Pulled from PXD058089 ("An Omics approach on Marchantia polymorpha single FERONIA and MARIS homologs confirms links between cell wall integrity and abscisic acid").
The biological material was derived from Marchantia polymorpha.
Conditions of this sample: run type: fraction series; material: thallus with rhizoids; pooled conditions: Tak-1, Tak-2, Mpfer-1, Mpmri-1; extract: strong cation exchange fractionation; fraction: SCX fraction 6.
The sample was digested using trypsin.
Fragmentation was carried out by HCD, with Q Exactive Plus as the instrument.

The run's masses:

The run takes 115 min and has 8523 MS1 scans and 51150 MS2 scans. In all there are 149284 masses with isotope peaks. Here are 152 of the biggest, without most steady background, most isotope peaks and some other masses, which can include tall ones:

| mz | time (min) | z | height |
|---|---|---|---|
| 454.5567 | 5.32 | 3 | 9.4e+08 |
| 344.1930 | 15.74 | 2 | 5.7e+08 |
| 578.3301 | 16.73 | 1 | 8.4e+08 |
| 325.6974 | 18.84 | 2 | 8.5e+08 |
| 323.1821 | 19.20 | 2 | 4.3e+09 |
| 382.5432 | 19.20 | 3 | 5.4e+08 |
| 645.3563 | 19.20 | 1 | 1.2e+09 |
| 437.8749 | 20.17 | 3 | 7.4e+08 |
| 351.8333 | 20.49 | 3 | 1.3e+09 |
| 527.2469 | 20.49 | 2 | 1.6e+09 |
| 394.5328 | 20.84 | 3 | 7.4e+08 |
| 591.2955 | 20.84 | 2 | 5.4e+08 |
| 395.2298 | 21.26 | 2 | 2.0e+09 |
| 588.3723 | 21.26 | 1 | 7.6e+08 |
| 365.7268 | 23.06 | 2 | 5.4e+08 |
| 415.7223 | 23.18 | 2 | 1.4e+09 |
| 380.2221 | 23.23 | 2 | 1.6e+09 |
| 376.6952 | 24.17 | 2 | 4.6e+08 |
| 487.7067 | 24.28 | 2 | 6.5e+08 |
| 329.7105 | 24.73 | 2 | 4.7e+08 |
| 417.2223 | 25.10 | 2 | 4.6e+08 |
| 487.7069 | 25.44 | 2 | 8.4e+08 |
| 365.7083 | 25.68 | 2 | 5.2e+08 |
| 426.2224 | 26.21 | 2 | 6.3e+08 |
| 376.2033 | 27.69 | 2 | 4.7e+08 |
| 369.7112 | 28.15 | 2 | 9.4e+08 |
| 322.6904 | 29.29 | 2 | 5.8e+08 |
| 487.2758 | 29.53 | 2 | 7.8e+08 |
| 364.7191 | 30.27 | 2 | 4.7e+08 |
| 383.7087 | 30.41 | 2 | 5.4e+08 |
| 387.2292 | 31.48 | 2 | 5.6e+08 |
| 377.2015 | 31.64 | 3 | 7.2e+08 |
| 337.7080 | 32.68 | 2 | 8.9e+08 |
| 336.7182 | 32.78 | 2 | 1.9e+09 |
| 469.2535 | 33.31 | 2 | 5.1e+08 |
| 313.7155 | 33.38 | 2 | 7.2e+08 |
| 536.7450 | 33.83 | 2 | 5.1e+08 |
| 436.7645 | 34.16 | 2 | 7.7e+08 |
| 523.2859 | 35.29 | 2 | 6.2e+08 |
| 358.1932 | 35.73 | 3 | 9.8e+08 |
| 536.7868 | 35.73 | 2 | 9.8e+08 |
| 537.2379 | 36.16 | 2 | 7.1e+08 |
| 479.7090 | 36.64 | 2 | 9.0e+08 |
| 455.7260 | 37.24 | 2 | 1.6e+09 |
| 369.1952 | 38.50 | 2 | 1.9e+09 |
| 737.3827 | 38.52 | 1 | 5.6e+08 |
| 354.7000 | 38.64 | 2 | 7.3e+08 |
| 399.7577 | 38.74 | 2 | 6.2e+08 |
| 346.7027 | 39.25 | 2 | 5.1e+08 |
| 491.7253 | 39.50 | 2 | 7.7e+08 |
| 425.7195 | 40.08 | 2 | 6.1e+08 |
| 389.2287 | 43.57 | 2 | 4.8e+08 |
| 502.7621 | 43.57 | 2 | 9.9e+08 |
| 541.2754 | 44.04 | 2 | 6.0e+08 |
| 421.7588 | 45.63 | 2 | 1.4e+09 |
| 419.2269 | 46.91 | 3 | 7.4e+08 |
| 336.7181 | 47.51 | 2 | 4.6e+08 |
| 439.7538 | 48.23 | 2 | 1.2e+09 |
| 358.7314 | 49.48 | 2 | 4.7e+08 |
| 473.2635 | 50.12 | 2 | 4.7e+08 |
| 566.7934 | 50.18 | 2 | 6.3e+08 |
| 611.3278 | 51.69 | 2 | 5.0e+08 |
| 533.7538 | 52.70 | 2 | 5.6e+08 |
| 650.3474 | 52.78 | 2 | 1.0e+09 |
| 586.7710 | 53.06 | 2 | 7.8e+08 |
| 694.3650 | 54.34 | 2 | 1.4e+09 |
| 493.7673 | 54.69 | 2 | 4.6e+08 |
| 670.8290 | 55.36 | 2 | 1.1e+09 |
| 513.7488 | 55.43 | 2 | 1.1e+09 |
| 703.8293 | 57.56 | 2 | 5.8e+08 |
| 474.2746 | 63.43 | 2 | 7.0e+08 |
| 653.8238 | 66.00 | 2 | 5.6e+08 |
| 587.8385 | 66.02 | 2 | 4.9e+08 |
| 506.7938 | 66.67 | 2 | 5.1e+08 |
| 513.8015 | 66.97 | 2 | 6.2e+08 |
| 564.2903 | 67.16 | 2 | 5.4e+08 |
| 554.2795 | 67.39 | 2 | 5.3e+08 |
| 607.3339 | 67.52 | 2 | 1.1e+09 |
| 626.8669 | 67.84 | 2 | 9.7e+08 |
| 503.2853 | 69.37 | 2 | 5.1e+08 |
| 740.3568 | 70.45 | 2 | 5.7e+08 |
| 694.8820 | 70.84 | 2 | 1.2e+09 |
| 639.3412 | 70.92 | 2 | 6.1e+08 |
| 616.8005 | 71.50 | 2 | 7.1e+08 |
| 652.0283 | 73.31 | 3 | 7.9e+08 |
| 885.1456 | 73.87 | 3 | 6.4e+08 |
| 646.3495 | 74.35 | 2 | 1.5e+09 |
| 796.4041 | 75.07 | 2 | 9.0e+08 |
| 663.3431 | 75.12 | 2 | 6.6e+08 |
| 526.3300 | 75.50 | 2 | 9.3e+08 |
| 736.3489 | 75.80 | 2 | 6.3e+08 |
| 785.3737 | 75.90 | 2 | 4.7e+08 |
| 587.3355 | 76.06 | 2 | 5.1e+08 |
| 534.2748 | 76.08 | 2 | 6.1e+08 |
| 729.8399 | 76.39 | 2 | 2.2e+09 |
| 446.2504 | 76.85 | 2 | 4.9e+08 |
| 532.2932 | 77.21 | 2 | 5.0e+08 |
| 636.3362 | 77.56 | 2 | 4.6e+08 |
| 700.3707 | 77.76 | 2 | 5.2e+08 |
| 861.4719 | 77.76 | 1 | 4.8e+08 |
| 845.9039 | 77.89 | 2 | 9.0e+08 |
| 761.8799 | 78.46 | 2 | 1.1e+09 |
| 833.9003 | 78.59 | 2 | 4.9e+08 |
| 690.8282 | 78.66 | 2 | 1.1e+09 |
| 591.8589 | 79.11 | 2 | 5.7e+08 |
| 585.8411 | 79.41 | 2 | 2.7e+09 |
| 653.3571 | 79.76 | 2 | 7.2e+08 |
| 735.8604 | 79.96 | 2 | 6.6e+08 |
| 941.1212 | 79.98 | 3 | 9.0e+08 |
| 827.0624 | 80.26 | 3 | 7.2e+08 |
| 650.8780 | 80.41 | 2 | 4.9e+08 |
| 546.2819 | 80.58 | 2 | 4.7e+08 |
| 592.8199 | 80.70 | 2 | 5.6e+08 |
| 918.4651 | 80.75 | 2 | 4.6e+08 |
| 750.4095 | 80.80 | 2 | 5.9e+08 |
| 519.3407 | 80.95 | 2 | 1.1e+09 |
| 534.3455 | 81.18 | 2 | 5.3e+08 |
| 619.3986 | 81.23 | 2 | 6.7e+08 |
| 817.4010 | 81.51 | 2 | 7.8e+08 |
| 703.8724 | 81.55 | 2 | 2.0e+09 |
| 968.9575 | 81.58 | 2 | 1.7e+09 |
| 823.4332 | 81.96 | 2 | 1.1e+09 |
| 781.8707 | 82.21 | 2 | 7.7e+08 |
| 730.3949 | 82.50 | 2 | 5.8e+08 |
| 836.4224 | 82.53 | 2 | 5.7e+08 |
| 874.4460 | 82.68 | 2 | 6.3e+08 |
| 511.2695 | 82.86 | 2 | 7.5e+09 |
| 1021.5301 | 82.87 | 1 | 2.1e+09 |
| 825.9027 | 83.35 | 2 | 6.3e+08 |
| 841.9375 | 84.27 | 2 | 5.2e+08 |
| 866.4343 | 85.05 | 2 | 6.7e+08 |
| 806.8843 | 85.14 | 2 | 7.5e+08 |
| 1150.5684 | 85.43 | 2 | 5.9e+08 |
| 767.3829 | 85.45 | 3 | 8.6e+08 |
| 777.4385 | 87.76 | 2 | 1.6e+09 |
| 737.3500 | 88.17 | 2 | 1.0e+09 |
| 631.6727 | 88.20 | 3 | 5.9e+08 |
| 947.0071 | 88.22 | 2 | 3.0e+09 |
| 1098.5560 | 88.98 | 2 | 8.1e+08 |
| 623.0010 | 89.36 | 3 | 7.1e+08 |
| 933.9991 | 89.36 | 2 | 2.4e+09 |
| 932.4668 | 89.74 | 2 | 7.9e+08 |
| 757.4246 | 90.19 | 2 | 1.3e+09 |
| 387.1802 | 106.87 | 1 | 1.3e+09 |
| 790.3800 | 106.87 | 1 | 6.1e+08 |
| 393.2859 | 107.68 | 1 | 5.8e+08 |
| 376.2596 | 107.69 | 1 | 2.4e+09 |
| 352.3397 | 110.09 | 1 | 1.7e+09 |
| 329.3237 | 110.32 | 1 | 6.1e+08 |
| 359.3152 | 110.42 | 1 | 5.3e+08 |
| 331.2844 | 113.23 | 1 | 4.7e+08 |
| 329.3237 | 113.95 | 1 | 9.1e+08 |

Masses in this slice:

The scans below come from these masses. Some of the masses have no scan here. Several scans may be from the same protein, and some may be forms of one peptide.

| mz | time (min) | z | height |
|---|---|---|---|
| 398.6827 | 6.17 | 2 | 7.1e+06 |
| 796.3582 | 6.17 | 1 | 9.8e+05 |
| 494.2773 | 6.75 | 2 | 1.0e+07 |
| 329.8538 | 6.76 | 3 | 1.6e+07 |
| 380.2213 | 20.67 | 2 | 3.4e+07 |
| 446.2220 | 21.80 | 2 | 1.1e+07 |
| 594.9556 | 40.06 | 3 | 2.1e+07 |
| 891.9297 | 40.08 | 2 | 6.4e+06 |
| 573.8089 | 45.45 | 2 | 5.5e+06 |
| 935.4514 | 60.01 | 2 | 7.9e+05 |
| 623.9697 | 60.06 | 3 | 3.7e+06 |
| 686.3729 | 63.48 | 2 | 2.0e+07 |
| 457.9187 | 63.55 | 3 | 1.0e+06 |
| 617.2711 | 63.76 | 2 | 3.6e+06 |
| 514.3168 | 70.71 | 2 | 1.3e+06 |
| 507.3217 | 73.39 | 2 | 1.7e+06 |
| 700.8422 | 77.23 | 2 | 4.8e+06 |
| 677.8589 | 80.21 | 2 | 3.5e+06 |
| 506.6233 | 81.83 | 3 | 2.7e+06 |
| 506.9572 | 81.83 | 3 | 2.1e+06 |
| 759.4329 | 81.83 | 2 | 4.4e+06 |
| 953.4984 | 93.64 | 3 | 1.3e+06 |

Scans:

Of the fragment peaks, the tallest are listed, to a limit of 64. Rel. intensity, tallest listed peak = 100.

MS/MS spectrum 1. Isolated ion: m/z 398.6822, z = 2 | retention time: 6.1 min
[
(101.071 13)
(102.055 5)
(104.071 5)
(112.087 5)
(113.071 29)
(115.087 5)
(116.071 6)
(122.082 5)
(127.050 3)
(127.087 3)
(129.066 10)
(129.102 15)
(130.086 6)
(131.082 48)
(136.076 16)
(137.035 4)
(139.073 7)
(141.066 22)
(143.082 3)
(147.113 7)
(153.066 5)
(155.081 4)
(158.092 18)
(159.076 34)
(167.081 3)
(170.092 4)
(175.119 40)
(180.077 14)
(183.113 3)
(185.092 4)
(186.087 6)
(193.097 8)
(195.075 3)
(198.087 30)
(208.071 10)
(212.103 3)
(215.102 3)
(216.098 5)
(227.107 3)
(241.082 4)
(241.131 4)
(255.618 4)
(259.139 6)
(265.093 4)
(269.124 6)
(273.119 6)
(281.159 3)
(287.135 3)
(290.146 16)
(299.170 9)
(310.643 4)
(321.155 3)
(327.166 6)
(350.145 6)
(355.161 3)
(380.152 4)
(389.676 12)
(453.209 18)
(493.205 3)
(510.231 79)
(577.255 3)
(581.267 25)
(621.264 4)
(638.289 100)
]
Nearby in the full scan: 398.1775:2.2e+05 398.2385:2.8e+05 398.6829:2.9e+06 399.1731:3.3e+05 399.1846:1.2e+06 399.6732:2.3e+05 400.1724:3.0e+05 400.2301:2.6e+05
Ranking:
  GTGAGYDR (secure)
Annotated peaks:
int GA-CO: 101.071
imm(R-NH3): 112.087
int GA: 129.066
a2+: 131.082
imm(Y): 136.076
b2-H2O+: 141.066
y1-NH3+: 158.092
b2+: 159.076
y1+: 175.119
int GAG: 186.087
b3-H2O+: 198.087
b3+: 216.098
y4++: 255.618
a4+: 259.139
b4-H2O+: 269.124
y2-NH3+: 273.119
b4+: 287.135
y2+: 290.146
y6-H2O++: 310.643
precursor-H2O++: 389.676
y3+: 453.209
y4-NH3+: 493.205
y4+: 510.231
y5+: 581.267
y6-NH3+: 621.264
y6+: 638.289

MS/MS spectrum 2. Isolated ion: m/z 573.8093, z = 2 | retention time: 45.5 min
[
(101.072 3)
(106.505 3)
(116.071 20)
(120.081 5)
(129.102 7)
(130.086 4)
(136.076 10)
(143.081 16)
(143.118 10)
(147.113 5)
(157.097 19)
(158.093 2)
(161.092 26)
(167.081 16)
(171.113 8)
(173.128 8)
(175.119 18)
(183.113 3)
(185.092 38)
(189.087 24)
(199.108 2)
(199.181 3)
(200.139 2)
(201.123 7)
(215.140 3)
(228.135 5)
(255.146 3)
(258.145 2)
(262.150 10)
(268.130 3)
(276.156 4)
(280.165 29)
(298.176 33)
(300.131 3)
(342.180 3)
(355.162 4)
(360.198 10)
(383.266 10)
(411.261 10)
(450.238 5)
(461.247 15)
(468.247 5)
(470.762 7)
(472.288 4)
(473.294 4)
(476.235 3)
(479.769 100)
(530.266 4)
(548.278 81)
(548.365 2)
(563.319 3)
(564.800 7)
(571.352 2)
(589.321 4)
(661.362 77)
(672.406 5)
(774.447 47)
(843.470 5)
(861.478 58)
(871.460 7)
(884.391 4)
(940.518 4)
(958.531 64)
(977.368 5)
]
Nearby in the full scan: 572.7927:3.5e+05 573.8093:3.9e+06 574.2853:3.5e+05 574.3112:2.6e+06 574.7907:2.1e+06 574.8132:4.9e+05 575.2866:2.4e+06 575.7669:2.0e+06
Ranking:
  STPSLLSTGQR (secure)
Annotated peaks:
imm(Q): 101.072
int PS-CO: 157.097
y1-NH3+: 158.093
a2+: 161.092
int PS-H2O: 167.081
int TP-CO: 171.113
int SL-CO: 173.128
y1+: 175.119
int SL-H2O: 183.113
int PS: 185.092
b2+: 189.087
int TP: 199.108
int SL: 201.123
a3+: 258.145
b3-H2O+: 268.130
int PSL-H2O: 280.165
int PSL: 298.176
b4-H2O+: 355.162
y3+: 360.198
int PSLL: 411.261
y4+: 461.247
b5-H2O+: 468.247
y9-H2O++: 470.762
y9++: 479.769
y5-H2O+: 530.266
y5+: 548.278
precursor-H2O++: 564.800
y6+: 661.362
y7+: 774.447
y8-H2O+: 843.470
y8+: 861.478
y9-H2O+: 940.518
y9+: 958.531

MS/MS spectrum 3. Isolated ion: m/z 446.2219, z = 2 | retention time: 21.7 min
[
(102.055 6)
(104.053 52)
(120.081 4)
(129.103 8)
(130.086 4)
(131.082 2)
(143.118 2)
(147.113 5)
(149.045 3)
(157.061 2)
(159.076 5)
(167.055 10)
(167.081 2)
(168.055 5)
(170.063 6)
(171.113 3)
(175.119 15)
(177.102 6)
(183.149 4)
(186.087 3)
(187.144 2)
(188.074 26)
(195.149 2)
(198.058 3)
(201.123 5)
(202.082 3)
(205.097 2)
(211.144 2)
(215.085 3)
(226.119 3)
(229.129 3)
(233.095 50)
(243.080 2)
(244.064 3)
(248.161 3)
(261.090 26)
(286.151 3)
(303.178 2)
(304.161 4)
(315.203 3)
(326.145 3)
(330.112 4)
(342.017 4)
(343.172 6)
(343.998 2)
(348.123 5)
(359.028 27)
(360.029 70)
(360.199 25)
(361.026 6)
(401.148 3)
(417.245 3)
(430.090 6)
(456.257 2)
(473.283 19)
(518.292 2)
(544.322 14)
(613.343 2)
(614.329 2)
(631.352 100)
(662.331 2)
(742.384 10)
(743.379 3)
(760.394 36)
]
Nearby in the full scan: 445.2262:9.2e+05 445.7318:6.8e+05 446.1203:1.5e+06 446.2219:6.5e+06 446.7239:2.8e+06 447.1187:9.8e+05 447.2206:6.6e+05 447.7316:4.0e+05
Ranking:
  MESALGQR (secure)
Annotated peaks:
imm(E): 102.055
imm(M): 104.053
int SA-CO: 131.082
int LG-CO: 143.118
int SA: 159.076
int LG: 171.113
y1+: 175.119
int GQ: 186.087
a2+: 233.095
b2-H2O+: 243.080
b2+: 261.090
y2-NH3+: 286.151
y2+: 303.178
b3-H2O+: 330.112
y3-NH3+: 343.172
b3+: 348.123
y3+: 360.199
b4-H2O+: 401.148
y4-NH3+: 456.257
y4+: 473.283
y5+: 544.322
y6-H2O+: 613.343
y6-NH3+: 614.329
y6+: 631.352
y7-H2O+: 742.384
y7+: 760.394

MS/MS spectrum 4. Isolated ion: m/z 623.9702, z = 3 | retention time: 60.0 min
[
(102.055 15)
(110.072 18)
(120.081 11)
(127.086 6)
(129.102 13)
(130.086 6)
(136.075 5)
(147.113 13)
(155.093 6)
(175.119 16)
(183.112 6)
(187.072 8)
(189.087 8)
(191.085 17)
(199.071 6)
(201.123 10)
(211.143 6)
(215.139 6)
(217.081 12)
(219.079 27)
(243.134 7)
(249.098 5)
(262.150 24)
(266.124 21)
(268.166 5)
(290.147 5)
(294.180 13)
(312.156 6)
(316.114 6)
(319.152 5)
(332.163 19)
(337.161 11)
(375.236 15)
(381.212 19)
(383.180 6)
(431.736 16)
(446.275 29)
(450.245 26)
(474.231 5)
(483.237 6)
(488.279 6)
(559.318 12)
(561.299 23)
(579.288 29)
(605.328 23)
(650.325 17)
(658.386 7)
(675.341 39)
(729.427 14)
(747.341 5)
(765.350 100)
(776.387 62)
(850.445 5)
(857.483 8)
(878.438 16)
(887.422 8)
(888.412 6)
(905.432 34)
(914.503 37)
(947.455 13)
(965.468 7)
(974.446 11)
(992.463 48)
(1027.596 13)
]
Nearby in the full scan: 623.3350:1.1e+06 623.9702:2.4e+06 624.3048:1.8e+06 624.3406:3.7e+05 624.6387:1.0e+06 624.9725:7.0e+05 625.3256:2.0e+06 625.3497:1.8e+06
Ranking:
  HQAIEADLSETNDALSR (secure)
Annotated peaks:
imm(E): 102.055
imm(H): 110.072
y1+: 175.119
int LS-H2O: 183.112
int AD: 187.072
int SE-CO: 189.087
int SE-H2O: 199.071
int LS: 201.123
int IE-CO: 215.139
int SE: 217.081
int IE: 243.134
b2-NH3+: 249.098
y2+: 262.150
b2+: 266.124
b5++: 290.147
int EAD: 316.114
b3-H2O+: 319.152
b3+: 337.161
y3+: 375.236
b7++: 383.180
y4+: 446.275
b4+: 450.245
b9-H2O++: 474.231
b9++: 483.237
y5+: 561.299
b5+: 579.288
b6+: 650.325
y6+: 675.341
b7-H2O+: 747.341
b7+: 765.350
y7+: 776.387
a8+: 850.445
b8+: 878.438
y8-H2O+: 887.422
y8-NH3+: 888.412
y8+: 905.432
b9-H2O+: 947.455
b9+: 965.468
y9-H2O+: 974.446
y9+: 992.463
Probably mixed in: M(+15.99)ALGQAVLAAER (2+, m/z 623.33): b2+ 219.079, b3+ 332.163, y5+ 559.318, y6+ 658.386, y7+ 729.427, y8+ 857.483, y9+ 914.503

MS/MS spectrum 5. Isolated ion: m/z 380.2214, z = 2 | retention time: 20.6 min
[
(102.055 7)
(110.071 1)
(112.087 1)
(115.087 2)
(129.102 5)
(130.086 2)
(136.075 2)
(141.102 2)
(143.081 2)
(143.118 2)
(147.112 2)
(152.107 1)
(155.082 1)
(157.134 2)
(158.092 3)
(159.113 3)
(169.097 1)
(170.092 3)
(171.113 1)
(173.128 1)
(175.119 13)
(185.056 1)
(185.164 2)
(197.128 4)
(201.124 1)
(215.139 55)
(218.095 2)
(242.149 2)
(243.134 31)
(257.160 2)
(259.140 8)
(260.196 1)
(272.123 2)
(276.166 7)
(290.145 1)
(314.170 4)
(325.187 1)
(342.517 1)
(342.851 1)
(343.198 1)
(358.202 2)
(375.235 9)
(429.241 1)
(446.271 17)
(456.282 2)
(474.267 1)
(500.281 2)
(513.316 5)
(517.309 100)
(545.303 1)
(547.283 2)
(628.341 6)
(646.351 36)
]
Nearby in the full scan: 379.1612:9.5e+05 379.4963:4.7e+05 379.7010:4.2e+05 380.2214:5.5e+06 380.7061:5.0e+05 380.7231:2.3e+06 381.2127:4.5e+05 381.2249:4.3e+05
Ranking:
  LEAAVTR (secure)
Annotated peaks:
imm(E): 102.055
imm(R-NH3): 112.087
int AA-CO: 115.087
int AA: 143.081
int AV-CO: 143.118
y1-NH3+: 158.092
int AV: 171.113
int VT-CO: 173.128
y1+: 175.119
int VT: 201.124
a2+: 215.139
int AAV: 242.149
b2+: 243.134
y2-NH3+: 259.140
int EAA: 272.123
y2+: 276.166
b3+: 314.170
int AAVT: 343.198
y3+: 375.235
y4-NH3+: 429.241
y4+: 446.271
y5-NH3+: 500.281
y5+: 517.309
y6-H2O+: 628.341
y6+: 646.351

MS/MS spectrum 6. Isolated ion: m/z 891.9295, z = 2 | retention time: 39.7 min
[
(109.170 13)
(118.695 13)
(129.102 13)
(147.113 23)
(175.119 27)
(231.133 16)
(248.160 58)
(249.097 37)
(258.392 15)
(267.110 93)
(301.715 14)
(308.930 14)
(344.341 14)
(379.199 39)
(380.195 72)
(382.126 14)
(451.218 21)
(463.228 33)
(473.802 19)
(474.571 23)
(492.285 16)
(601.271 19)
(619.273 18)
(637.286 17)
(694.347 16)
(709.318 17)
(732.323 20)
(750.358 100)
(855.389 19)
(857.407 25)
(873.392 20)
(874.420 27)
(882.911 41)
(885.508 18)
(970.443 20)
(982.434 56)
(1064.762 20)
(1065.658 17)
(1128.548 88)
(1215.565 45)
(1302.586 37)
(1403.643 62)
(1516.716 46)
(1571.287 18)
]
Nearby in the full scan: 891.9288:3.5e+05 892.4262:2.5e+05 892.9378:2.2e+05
Ranking:
  EHLTSSPAEEAQEQVK (probable)
Annotated peaks:
y1-H2O+: 129.102
y1+: 147.113
b2-H2O+: 249.097
b2+: 267.110
b3+: 380.195
b4-H2O+: 463.228
b6-H2O+: 637.286
y14-NH3++: 750.358
precursor-H2O++: 882.911
y10+: 1128.548
y11+: 1215.565
y13+: 1403.643

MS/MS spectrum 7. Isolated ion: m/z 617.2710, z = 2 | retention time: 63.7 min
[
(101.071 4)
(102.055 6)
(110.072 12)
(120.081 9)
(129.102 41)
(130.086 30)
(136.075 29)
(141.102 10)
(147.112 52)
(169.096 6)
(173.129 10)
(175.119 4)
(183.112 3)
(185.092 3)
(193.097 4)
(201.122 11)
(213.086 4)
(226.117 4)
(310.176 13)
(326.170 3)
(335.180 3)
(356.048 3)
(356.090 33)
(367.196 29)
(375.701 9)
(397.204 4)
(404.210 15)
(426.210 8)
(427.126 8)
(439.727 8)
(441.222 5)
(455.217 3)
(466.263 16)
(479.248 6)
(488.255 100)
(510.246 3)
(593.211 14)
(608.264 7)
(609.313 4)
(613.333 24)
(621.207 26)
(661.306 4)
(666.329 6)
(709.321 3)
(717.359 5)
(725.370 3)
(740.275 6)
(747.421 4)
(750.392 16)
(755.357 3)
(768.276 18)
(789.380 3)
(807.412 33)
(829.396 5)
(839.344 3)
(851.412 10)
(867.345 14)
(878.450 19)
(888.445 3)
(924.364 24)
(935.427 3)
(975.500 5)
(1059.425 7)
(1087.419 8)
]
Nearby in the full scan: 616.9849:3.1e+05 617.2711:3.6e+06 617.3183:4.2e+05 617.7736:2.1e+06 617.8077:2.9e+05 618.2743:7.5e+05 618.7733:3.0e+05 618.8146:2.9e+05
Ranking:
  C(+39.99)DPAGHFVGYK (favoured)
Annotated peaks:
imm(H): 110.072
imm(F): 120.081
y1-H2O+: 129.102
y1-NH3+: 130.086
imm(Y): 136.075
int PA-CO: 141.102
y1+: 147.112
int PA: 169.096
int DP-CO: 185.092
int DP: 213.086
int PAG: 226.117
y2+: 310.176
b3+: 356.090
y3+: 367.196
y6++: 375.701
y7++: 404.210
b4+: 427.126
y8++: 439.727
int GHFV: 441.222
y4+: 466.263
y9++: 488.255
int PAGHF: 510.246
a6+: 593.211
precursor-H2O++: 608.264
int PAGHFV: 609.313
y5+: 613.333
b6+: 621.207
a7+: 740.275
y6+: 750.392
b7+: 768.276
y7+: 807.412
a8+: 839.344
b8+: 867.345
y8+: 878.450
b9+: 924.364
y9+: 975.500
a10+: 1059.425
b10+: 1087.419

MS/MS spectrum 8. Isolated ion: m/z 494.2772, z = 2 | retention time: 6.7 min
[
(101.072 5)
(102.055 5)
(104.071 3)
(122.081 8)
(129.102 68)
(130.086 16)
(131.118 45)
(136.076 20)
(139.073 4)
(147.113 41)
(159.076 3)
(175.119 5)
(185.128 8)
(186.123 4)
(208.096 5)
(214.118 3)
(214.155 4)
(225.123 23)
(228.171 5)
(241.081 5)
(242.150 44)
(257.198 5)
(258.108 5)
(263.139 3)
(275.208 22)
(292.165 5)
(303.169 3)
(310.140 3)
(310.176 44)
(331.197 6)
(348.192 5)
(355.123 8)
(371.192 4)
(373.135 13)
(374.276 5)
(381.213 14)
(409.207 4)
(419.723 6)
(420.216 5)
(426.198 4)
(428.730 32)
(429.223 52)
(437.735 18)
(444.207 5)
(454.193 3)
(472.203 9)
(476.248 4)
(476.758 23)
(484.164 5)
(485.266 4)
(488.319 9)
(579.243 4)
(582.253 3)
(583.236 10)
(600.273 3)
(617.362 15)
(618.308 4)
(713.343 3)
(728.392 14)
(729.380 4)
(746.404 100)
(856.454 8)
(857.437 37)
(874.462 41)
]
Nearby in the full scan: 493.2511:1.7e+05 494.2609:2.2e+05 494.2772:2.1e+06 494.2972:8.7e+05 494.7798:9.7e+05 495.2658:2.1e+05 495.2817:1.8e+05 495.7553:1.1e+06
Ranking:
  IQEENVKK (secure)
Annotated peaks:
imm(Q): 101.072
imm(E): 102.055
y1-H2O+: 129.102
y1-NH3+: 130.086
y1+: 147.113
int NV-CO: 186.123
int NV: 214.118
a2+: 214.155
b2-NH3+: 225.123
int VK: 228.171
b2+: 242.150
y2-H2O+: 257.198
int QE: 258.108
y2+: 275.208
int EEN-H2O: 355.123
b3+: 371.192
int EEN: 373.135
y3+: 374.276
y7-H2O++: 428.730
y7-NH3++: 429.223
y7++: 437.735
int EENV: 472.203
y4+: 488.319
y5+: 617.362
b6+: 713.343
y6-H2O+: 728.392
y6-NH3+: 729.380
y6+: 746.404
y7-H2O+: 856.454
y7-NH3+: 857.437
y7+: 874.462

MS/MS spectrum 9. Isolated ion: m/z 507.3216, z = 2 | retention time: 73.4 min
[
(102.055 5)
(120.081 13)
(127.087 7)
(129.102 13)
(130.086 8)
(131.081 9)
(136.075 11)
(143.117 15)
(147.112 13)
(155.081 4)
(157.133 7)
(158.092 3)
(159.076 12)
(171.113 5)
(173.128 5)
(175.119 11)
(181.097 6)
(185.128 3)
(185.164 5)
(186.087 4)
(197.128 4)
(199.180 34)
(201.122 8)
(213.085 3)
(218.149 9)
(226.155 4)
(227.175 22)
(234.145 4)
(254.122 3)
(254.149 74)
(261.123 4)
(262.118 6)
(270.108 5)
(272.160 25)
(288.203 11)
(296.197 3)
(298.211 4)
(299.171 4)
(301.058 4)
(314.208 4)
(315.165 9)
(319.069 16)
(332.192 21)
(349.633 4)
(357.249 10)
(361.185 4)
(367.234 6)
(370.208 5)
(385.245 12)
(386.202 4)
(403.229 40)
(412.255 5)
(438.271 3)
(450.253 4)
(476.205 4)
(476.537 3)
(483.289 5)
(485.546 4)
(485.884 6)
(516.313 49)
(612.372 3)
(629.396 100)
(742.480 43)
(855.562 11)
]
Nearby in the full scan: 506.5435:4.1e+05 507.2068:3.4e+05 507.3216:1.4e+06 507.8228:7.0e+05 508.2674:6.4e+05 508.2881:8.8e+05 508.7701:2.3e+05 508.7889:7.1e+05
Ranking:
  ASLILLANAK (secure)
Annotated peaks:
y1-H2O+: 129.102
y1-NH3+: 130.086
a2+: 131.081
y1+: 147.112
int LA-CO: 157.133
int AN-CO: 158.092
b2+: 159.076
int LA: 185.128
int AN: 186.087
int LI-CO: 199.180
y2-NH3+: 201.122
y2+: 218.149
int LI: 227.175
b3-H2O+: 254.149
b3+: 272.160
int SLI-H2O: 296.197
int LLA: 298.211
int LAN: 299.171
int SLI: 314.208
y3-NH3+: 315.165
y3+: 332.192
a4+: 357.249
b4-H2O+: 367.234
int LANA: 370.208
b4+: 385.245
y4-NH3+: 386.202
y4+: 403.229
int LLAN: 412.255
y5+: 516.313
y6-NH3+: 612.372
y6+: 629.396
y7+: 742.480
y8+: 855.562

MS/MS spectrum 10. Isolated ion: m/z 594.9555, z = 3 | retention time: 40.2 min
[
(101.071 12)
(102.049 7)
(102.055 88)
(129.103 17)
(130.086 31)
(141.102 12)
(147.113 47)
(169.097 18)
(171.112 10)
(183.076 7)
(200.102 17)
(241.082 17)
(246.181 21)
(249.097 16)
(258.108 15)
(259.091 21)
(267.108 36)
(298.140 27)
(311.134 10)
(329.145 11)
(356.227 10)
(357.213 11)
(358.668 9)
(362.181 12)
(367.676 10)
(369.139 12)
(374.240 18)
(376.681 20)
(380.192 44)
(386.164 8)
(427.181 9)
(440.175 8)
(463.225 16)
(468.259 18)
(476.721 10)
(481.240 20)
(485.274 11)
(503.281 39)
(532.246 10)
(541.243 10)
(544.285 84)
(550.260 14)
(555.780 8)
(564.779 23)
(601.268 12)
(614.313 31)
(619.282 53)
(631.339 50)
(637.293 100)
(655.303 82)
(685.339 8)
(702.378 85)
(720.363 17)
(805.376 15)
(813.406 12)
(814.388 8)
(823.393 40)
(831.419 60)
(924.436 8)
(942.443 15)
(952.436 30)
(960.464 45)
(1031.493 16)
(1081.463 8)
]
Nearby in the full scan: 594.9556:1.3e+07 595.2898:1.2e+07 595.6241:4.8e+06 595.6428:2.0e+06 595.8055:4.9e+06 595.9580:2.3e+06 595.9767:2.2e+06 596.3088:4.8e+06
The same neutral mass as scan 6, in a different charge state. Shared peaks include that scan's b2+, b3+ and y1+.
Ranking:
  EHLTSSPAEEAQEQVK (secure)
Annotated peaks:
imm(Q): 101.071
a1+: 102.055
y1-H2O+: 129.103
y1-NH3+: 130.086
int PA-CO: 141.102
y1+: 147.113
int PA: 169.097
int AQ: 200.102
int EE-H2O: 241.082
y2+: 246.181
b2-H2O+: 249.097
int QE: 258.108
int EE: 259.091
b2+: 267.108
int PAE: 298.140
int EAQ-H2O: 311.134
int EAQ: 329.145
y3-H2O+: 356.227
y3-NH3+: 357.213
b3-H2O+: 362.181
b7-H2O++: 367.676
y3+: 374.240
b7++: 376.681
b3+: 380.192
int QEQ: 386.164
int PAEE: 427.181
b4-H2O+: 463.225
b9++: 476.721
b4+: 481.240
y4-H2O+: 485.274
y4+: 503.281
b10++: 541.243
b5-H2O+: 550.260
y10++: 564.779
y5-NH3+: 614.313
y5+: 631.339
b6-H2O+: 637.293
b6+: 655.303
y6+: 702.378
b8-H2O+: 805.376
y7-H2O+: 813.406
y7-NH3+: 814.388
b8+: 823.393
y7+: 831.419
a9+: 924.436
y8-H2O+: 942.443
b9+: 952.436
y8+: 960.464
y9+: 1031.493

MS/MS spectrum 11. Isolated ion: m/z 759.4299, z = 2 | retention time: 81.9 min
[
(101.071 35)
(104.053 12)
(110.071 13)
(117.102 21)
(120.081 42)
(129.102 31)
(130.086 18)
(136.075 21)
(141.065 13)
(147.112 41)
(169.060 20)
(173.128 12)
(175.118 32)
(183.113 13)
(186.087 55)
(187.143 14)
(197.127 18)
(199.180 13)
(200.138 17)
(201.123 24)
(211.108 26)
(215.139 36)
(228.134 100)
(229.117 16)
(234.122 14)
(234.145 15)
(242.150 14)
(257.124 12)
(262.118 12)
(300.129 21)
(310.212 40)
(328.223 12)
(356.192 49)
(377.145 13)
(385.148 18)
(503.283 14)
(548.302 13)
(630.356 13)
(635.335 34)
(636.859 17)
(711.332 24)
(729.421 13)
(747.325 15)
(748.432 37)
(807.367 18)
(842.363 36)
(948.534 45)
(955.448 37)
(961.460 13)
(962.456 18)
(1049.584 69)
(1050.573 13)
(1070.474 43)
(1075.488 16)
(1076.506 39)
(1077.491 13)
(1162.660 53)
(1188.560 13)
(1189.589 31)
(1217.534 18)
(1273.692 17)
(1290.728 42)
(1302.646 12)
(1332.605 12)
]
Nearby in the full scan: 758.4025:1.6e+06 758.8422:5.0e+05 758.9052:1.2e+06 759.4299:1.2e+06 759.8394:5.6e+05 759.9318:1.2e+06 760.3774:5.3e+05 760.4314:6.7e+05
Ranking:
  VQQLTSLLSNSLSK (secure)
Annotated peaks:
imm(Q): 101.071
y1-H2O+: 129.102
y1-NH3+: 130.086
y1+: 147.112
a2+: 200.138
b2-NH3+: 211.108
b2+: 228.134
y2+: 234.145
b3+: 356.192
y5+: 548.302
y6+: 635.335
y12-H2O++: 636.859
y9+: 948.534
y10+: 1049.584
y11+: 1162.660
y12-NH3+: 1273.692
y12+: 1290.728

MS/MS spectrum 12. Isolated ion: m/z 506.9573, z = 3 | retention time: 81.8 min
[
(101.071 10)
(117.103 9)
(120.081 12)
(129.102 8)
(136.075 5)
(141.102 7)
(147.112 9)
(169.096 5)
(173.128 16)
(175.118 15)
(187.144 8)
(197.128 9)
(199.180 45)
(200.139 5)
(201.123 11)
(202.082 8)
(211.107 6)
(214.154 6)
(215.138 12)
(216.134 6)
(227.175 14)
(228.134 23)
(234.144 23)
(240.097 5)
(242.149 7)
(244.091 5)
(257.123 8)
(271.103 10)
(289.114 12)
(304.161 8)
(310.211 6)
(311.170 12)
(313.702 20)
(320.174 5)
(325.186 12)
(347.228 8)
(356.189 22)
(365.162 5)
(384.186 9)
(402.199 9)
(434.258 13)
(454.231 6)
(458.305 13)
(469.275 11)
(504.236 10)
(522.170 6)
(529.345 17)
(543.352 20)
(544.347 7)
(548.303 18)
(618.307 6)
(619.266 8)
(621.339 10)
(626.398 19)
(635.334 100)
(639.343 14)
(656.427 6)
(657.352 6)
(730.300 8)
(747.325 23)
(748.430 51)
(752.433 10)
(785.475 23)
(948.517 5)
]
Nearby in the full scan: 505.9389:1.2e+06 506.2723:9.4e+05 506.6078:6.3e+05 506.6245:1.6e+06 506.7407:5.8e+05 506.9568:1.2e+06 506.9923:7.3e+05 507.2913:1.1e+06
Ranking:
  VQQLTSLLSNSLSK at M+1 (secure)
Annotated peaks:
imm(Q): 101.071
y1-H2O+: 129.102
y1+: 147.112
a2+: 200.139
b2-NH3+: 211.107
y2-H2O+: 216.134
b2+: 228.134
y2+: 234.144
int SNS-H2O: 271.103
int SNS: 289.114
y3+: 347.228
b3+: 356.189
int LSNS: 402.199
y4+: 434.258
b4+: 469.275
y5+: 548.303
y6-NH3+: 618.307
y6+: 635.334
b6-H2O+: 639.343
b6+: 657.352
b7-H2O+: 752.433

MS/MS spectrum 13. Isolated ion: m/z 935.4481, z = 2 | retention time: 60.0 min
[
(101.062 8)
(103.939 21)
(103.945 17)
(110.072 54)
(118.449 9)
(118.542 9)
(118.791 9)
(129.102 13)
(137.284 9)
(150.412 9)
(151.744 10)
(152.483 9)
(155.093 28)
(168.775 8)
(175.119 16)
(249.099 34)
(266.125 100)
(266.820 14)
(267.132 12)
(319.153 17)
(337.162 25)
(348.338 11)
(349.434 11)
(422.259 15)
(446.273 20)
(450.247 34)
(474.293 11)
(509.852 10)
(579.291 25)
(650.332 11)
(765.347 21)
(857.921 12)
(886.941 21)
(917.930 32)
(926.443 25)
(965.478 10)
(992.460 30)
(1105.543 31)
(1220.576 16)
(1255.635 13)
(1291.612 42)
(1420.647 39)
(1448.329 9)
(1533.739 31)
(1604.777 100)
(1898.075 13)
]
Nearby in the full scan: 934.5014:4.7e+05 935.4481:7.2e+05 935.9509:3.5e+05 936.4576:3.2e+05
Same neutral mass as scan 4, in a different charge state and at about the same time. Shared peaks include scan 4's b4+, b5+, b6+, b7+, b9+, y1+, y4+ and y9+.
Ranking:
  HQAIEADLSETNDALSR (secure)
Annotated peaks:
imm(H): 110.072
y1+: 175.119
b2-NH3+: 249.099
b2+: 266.125
b3-H2O+: 319.153
b3+: 337.162
y4+: 446.273
b4+: 450.247
b5+: 579.291
b6+: 650.332
b7+: 765.347
y16-H2O++: 857.921
precursor-H2O++: 926.443
b9+: 965.478
y9+: 992.460
y10+: 1105.543
y11+: 1220.576
y12+: 1291.612
y13+: 1420.647
y14+: 1533.739
y15+: 1604.777

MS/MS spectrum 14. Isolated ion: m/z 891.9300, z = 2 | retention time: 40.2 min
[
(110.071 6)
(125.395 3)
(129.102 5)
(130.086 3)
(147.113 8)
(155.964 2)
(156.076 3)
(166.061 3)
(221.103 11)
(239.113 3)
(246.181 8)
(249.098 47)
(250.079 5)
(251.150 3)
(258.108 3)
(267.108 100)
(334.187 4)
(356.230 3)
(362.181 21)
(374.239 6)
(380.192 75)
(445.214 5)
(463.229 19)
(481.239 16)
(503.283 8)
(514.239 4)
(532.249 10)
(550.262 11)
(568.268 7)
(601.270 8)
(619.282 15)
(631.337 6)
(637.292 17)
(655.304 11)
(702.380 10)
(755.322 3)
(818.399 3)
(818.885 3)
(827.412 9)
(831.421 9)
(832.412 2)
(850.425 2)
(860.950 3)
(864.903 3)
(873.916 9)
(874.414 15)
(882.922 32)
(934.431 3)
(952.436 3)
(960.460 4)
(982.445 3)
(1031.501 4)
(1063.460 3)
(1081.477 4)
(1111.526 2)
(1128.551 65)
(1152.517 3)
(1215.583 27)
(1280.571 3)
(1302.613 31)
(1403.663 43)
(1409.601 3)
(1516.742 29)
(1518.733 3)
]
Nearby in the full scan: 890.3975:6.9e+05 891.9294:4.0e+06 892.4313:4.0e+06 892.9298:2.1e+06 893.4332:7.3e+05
The same neutral mass as scan 10, at another charge and at about the same time. Shared peaks include that scan's y2+, y3+, y4+, y5+, y6+, y7+, y8+ and y9+.
Ranking:
  EHLTSSPAEEAQEQVK (secure)
Annotated peaks:
imm(H): 110.071
y1-H2O+: 129.102
y1-NH3+: 130.086
y1+: 147.113
a2+: 239.113
y2+: 246.181
b2-H2O+: 249.098
int HL: 251.150
int QE: 258.108
b2+: 267.108
y3-H2O+: 356.230
b3-H2O+: 362.181
y3+: 374.239
b3+: 380.192
b4-H2O+: 463.229
b4+: 481.239
y4+: 503.283
b5-H2O+: 550.262
b5+: 568.268
y5+: 631.337
b6-H2O+: 637.292
b6+: 655.304
y6+: 702.380
y15-H2O++: 818.399
y15++: 827.412
y7+: 831.421
precursor-H2O++: 882.922
b9-H2O+: 934.431
b9+: 952.436
y8+: 960.460
y9+: 1031.501
b10-H2O+: 1063.460
b10+: 1081.477
y10-NH3+: 1111.526
y10+: 1128.551
b11+: 1152.517
y11+: 1215.583
b12+: 1280.571
y12+: 1302.613
y13+: 1403.663
y14+: 1516.742

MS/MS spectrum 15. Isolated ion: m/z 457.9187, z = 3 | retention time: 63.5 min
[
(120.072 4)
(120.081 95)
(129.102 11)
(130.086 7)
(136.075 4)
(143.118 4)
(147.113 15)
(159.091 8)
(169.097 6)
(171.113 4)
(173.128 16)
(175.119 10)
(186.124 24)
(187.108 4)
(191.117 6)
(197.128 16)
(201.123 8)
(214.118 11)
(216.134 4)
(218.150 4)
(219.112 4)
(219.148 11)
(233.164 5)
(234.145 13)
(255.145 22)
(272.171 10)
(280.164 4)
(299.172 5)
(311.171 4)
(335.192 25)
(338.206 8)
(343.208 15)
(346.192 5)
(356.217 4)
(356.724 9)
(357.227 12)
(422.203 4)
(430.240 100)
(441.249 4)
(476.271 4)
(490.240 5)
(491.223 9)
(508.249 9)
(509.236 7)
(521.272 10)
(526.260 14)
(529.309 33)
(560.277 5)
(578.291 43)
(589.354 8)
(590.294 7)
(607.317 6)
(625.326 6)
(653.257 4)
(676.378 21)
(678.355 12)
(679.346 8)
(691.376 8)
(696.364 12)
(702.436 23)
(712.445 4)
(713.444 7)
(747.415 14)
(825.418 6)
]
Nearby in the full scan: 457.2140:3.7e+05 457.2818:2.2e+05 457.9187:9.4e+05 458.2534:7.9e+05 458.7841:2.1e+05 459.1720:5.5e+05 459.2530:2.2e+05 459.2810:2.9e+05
Ranking:
  QPVNSVAFVSAPR (secure)
Annotated peaks:
imm(F): 120.081
int VA-CO: 143.118
int AP: 169.097
int VA: 171.113
y1+: 175.119
int VN-CO: 186.124
int SV: 187.108
int AF-CO: 191.117
int PV: 197.128
int VN: 214.118
int AF: 219.112
y2-NH3+: 255.145
y2+: 272.171
int PVN: 311.171
y3+: 343.208
b4-NH3+: 422.203
y4+: 430.240
b5-H2O+: 508.249
b5-NH3+: 509.236
b5+: 526.260
y5+: 529.309
b6-H2O+: 607.317
b6+: 625.326
y6+: 676.378
b7-H2O+: 678.355
b7-NH3+: 679.346
b7+: 696.364
y7+: 747.415
b8-H2O+: 825.418

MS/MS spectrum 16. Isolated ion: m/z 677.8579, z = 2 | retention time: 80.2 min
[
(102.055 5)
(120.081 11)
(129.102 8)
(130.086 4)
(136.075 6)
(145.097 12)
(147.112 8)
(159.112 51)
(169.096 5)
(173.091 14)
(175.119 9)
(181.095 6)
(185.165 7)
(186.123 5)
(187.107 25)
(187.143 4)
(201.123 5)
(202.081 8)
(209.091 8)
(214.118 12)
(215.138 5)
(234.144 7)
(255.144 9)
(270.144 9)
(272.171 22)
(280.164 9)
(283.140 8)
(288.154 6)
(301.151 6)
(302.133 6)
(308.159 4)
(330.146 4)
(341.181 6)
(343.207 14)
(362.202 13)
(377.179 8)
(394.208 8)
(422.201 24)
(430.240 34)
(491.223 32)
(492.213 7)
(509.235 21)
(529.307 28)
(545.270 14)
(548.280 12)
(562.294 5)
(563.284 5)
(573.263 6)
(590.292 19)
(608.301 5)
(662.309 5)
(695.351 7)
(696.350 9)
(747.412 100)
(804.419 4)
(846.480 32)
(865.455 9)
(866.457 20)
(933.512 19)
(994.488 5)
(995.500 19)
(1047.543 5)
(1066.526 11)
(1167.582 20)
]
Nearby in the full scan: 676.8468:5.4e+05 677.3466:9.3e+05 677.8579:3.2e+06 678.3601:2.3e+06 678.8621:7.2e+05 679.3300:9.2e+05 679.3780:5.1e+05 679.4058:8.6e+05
Against scan 15, this peptide measures about 17.03 Da lighter. Recurring here: that scan's y1+, y2+, y3+, y4+, y5+ and y7+. Moved by the same mass: that scan's b5+ to 509.235, b6+ to 608.301.
Ranking:
  (-17.03)-QPVNSVAFVSAPR (secure)
Annotated peaks:
imm(F): 120.081
int AP: 169.096
y1+: 175.119
a2+: 181.095
int VN-CO: 186.123
int NS: 202.081
b2+: 209.091
int VN: 214.118
y2-NH3+: 255.144
y2+: 272.171
a3+: 280.164
int VNS-H2O: 283.140
int VNS: 301.151
b3+: 308.159
y3+: 343.207
a4+: 394.208
b4+: 422.201
y4+: 430.240
b5-H2O+: 491.223
b5+: 509.235
y5+: 529.307
b6-H2O+: 590.292
b6+: 608.301
b7-NH3+: 662.309
y7+: 747.412
y8+: 846.480
y9+: 933.512
b10-H2O+: 994.488
b11-NH3+: 1066.526
Probably mixed in: SVTAEGLFWGASK (2+, m/z 676.85): y1+ 147.112, b2+ 187.107, y2+ 234.144, b3+ 288.154, y4+ 362.202, y5+ 548.280, y6+ 695.351, y8+ 865.455

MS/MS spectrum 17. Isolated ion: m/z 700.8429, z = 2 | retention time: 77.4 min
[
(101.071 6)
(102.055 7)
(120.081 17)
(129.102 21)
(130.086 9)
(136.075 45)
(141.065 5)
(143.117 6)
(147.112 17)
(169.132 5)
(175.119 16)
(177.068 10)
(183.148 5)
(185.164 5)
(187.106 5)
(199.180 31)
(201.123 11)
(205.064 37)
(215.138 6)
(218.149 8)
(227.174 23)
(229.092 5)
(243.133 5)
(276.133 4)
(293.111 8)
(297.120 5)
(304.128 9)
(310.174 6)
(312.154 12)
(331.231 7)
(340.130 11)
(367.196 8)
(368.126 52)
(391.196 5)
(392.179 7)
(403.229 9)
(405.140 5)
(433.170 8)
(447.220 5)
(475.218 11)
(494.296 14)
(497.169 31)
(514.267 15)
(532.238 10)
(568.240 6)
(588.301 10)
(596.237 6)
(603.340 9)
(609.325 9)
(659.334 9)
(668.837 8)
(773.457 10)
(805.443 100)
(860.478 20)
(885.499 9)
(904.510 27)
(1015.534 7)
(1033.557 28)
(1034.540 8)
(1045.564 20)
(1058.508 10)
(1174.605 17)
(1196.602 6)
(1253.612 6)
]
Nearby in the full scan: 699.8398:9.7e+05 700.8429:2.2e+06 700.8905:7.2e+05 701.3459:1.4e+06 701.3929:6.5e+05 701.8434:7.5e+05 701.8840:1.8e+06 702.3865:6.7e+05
Ranking:
  M(+15.99)GYEVPVDYLAK (secure)
Annotated peaks:
imm(E): 102.055
y1-H2O+: 129.102
y1-NH3+: 130.086
imm(Y): 136.075
b2-CH4SO+: 141.065
y1+: 147.112
a2+: 177.068
y2-NH3+: 201.123
b2+: 205.064
y2+: 218.149
int YE: 293.111
b3-CH4SO+: 304.128
int PVD: 312.154
y3+: 331.231
a3+: 340.130
b3+: 368.126
int YEV: 392.179
y7++: 403.229
b4-CH4SO+: 433.170
int PVDY: 475.218
y4+: 494.296
b4+: 497.169
b5-CH4SO+: 532.238
a5+: 568.240
int PVDYL: 588.301
b5+: 596.237
y5+: 609.325
int PVDYLA: 659.334
precursor-CH4SO++: 668.837
y7+: 805.443
y8+: 904.510
y9-H2O+: 1015.534
y9+: 1033.557

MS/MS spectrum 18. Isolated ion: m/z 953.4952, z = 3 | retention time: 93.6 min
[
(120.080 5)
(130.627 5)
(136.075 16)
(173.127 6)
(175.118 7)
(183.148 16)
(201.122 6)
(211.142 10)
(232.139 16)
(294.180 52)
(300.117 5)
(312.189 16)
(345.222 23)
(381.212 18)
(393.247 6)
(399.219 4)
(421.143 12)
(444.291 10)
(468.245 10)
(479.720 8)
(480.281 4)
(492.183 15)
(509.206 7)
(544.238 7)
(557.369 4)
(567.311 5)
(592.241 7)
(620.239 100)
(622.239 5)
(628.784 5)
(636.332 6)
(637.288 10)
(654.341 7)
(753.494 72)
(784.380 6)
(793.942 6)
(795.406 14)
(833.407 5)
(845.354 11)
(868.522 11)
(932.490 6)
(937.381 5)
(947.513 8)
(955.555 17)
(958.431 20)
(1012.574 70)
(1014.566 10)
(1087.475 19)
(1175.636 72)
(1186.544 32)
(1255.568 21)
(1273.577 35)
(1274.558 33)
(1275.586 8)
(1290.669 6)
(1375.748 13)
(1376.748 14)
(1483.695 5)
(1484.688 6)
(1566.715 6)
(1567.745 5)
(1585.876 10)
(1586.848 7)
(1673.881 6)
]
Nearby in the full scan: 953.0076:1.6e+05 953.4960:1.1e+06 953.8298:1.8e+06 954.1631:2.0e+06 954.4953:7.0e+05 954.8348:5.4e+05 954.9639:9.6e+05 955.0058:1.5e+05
Ranking:
  HN(-17.03)GEAQPQLEVSPITVYGSDPVLVLGR (favoured)
Annotated peaks:
imm(Y): 136.075
int TV-CO: 173.127
y1+: 175.118
int PI-CO: 183.148
int TV: 201.122
int PI: 211.142
y2+: 232.139
int PIT-H2O: 294.180
int SDP: 300.117
int PIT: 312.189
y3+: 345.222
int SPIT: 399.219
b4+: 421.143
y4+: 444.291
int PQLE: 468.245
b9++: 479.720
b5+: 492.183
b10++: 544.238
y5+: 557.369
int PQLEV: 567.311
a6+: 592.241
b6+: 620.239
b12-NH3++: 628.784
b12++: 637.288
int PQLEVS: 654.341
y7+: 753.494
b16-H2O++: 833.407
b8+: 845.354
y8+: 868.522
y9+: 955.555
b9+: 958.431
y10+: 1012.574
b10+: 1087.475
y11+: 1175.636
b11+: 1186.544
b12-H2O+: 1255.568
b12+: 1273.577
y13+: 1375.748
y13+ 13C: 1376.748
b14+: 1483.695
b14+ 13C: 1484.688
b15-NH3+: 1567.745
y15+: 1585.876

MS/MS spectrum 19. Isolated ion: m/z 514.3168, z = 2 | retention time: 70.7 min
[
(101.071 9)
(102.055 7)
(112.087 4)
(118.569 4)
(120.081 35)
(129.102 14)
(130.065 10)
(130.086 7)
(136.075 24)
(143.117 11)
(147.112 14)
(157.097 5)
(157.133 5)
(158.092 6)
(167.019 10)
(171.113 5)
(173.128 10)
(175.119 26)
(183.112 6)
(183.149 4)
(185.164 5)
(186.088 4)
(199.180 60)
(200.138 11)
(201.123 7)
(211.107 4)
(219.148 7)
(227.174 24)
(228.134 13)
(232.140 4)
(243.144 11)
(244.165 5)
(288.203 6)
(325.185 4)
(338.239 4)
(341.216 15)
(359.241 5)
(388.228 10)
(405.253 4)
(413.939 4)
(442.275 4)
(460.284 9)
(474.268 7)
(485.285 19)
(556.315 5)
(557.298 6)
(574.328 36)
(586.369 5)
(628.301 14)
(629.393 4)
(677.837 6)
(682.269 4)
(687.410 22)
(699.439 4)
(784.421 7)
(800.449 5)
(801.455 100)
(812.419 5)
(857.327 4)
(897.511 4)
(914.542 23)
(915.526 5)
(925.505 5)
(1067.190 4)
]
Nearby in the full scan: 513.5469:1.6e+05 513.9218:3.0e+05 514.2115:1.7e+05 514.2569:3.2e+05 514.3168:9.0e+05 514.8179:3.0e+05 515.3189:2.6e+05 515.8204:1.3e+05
Ranking:
  ILNINTALR (secure)
Annotated peaks:
imm(R-NH3): 112.087
y1-NH3+: 158.092
y1+: 175.119
a2+: 199.180
int LN-CO: 200.138
b2+: 227.174
int LN: 228.134
y2+: 288.203
b3+: 341.216
y3+: 359.241
y4-H2O+: 442.275
y4+: 460.284
y5-H2O+: 556.315
y5-NH3+: 557.298
y5+: 574.328
y6+: 687.410
y7-NH3+: 784.421
y7+: 801.455
y8-NH3+: 897.511
y8+: 914.542

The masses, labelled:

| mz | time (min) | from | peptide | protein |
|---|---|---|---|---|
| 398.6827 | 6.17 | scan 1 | GTGAGYDR | Proteasome subunit alpha type (A0A176VLW7) |
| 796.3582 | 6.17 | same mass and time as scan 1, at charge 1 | GTGAGYDR | Proteasome subunit alpha type (A0A176VLW7) |
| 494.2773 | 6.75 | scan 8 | IQEENVKK | Enhancer of mRNA-decapping protein 4 C-terminal domain-containing protein (A0A176WFF4) |
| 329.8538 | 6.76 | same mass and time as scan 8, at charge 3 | IQEENVKK | Enhancer of mRNA-decapping protein 4 C-terminal domain-containing protein (A0A176WFF4) |
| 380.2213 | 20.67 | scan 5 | LEAAVTR | Enhancer of mRNA-decapping protein 4 C-terminal domain-containing protein (A0A176WFF4) |
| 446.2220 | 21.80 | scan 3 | MESALGQR | Enhancer of mRNA-decapping protein 4 C-terminal domain-containing protein (A0A176WFF4) |
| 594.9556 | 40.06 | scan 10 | EHLTSSPAEEAQEQVK | Enhancer of mRNA-decapping protein 4 C-terminal domain-containing protein (A0A176WFF4) |
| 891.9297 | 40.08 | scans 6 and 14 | EHLTSSPAEEAQEQVK | Enhancer of mRNA-decapping protein 4 C-terminal domain-containing protein (A0A176WFF4) |
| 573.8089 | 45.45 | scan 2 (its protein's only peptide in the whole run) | STPSLLSTGQR | DUF4005 domain-containing protein (A0AAF6B415) (rests on one peptide) |
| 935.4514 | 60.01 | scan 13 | HQAIEADLSETNDALSR | Enhancer of mRNA-decapping protein 4 C-terminal domain-containing protein (A0A176WFF4) |
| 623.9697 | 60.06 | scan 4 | HQAIEADLSETNDALSR | Enhancer of mRNA-decapping protein 4 C-terminal domain-containing protein (A0A176WFF4) |
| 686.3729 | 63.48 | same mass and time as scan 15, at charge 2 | QPVNSVAFVSAPR | Enhancer of mRNA-decapping protein 4 C-terminal domain-containing protein (A0A176WFF4) |
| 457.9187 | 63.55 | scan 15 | QPVNSVAFVSAPR | Enhancer of mRNA-decapping protein 4 C-terminal domain-containing protein (A0A176WFF4) |
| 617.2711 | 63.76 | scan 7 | C(+39.99)DPAGHFVGYK (uncertain) | Proteasome subunit alpha type (A0A176VLW7), if the peptide is right |
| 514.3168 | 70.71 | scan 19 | ILNINTALR | Enhancer of mRNA-decapping protein 4 C-terminal domain-containing protein (A0A176WFF4) |
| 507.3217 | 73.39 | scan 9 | ASLILLANAK | Enhancer of mRNA-decapping protein 4 C-terminal domain-containing protein (A0A176WFF4) |
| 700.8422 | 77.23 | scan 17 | M(+15.99)GYEVPVDYLAK | Proteasome subunit alpha type (A0A176VLW7) |
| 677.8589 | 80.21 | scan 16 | (-17.03)-QPVNSVAFVSAPR | Enhancer of mRNA-decapping protein 4 C-terminal domain-containing protein (A0A176WFF4) |
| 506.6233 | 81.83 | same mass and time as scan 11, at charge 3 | VQQLTSLLSNSLSK | Enhancer of mRNA-decapping protein 4 C-terminal domain-containing protein (A0A176WFF4) |
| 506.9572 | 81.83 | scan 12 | VQQLTSLLSNSLSK at M+1 | Enhancer of mRNA-decapping protein 4 C-terminal domain-containing protein (A0A176WFF4) |
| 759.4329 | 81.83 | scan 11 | VQQLTSLLSNSLSK | Enhancer of mRNA-decapping protein 4 C-terminal domain-containing protein (A0A176WFF4) |
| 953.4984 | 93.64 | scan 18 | HN(-17.03)GEAQPQLEVSPITVYGSDPVLVLGR (uncertain) | Enhancer of mRNA-decapping protein 4 C-terminal domain-containing protein (A0A176WFF4), if the peptide is right |

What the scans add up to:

- Scans 1 and 17: 2 peptides of Proteasome subunit alpha type (AXG93_2269s1170, A0A176VLW7). These scans cover residues 4-11 and 105-116 of its 246 residues. Scan 7 may belong here too.
- Scans 3, 4, 5, 6, 8, 9, 10, 11, 12, 13, 14, 15, 16 and 19: 9 peptides of Enhancer of mRNA-decapping protein 4 C-terminal domain-containing protein (AXG93_4421s1190, A0A176WFF4). These scans cover residues 345-353, 527-539, 607-616, 790-806, 1061-1076, 1197-1204, 1220-1227, 1235-1248 and 1309-1315 of its 1590 residues. Scan 18 may belong here too.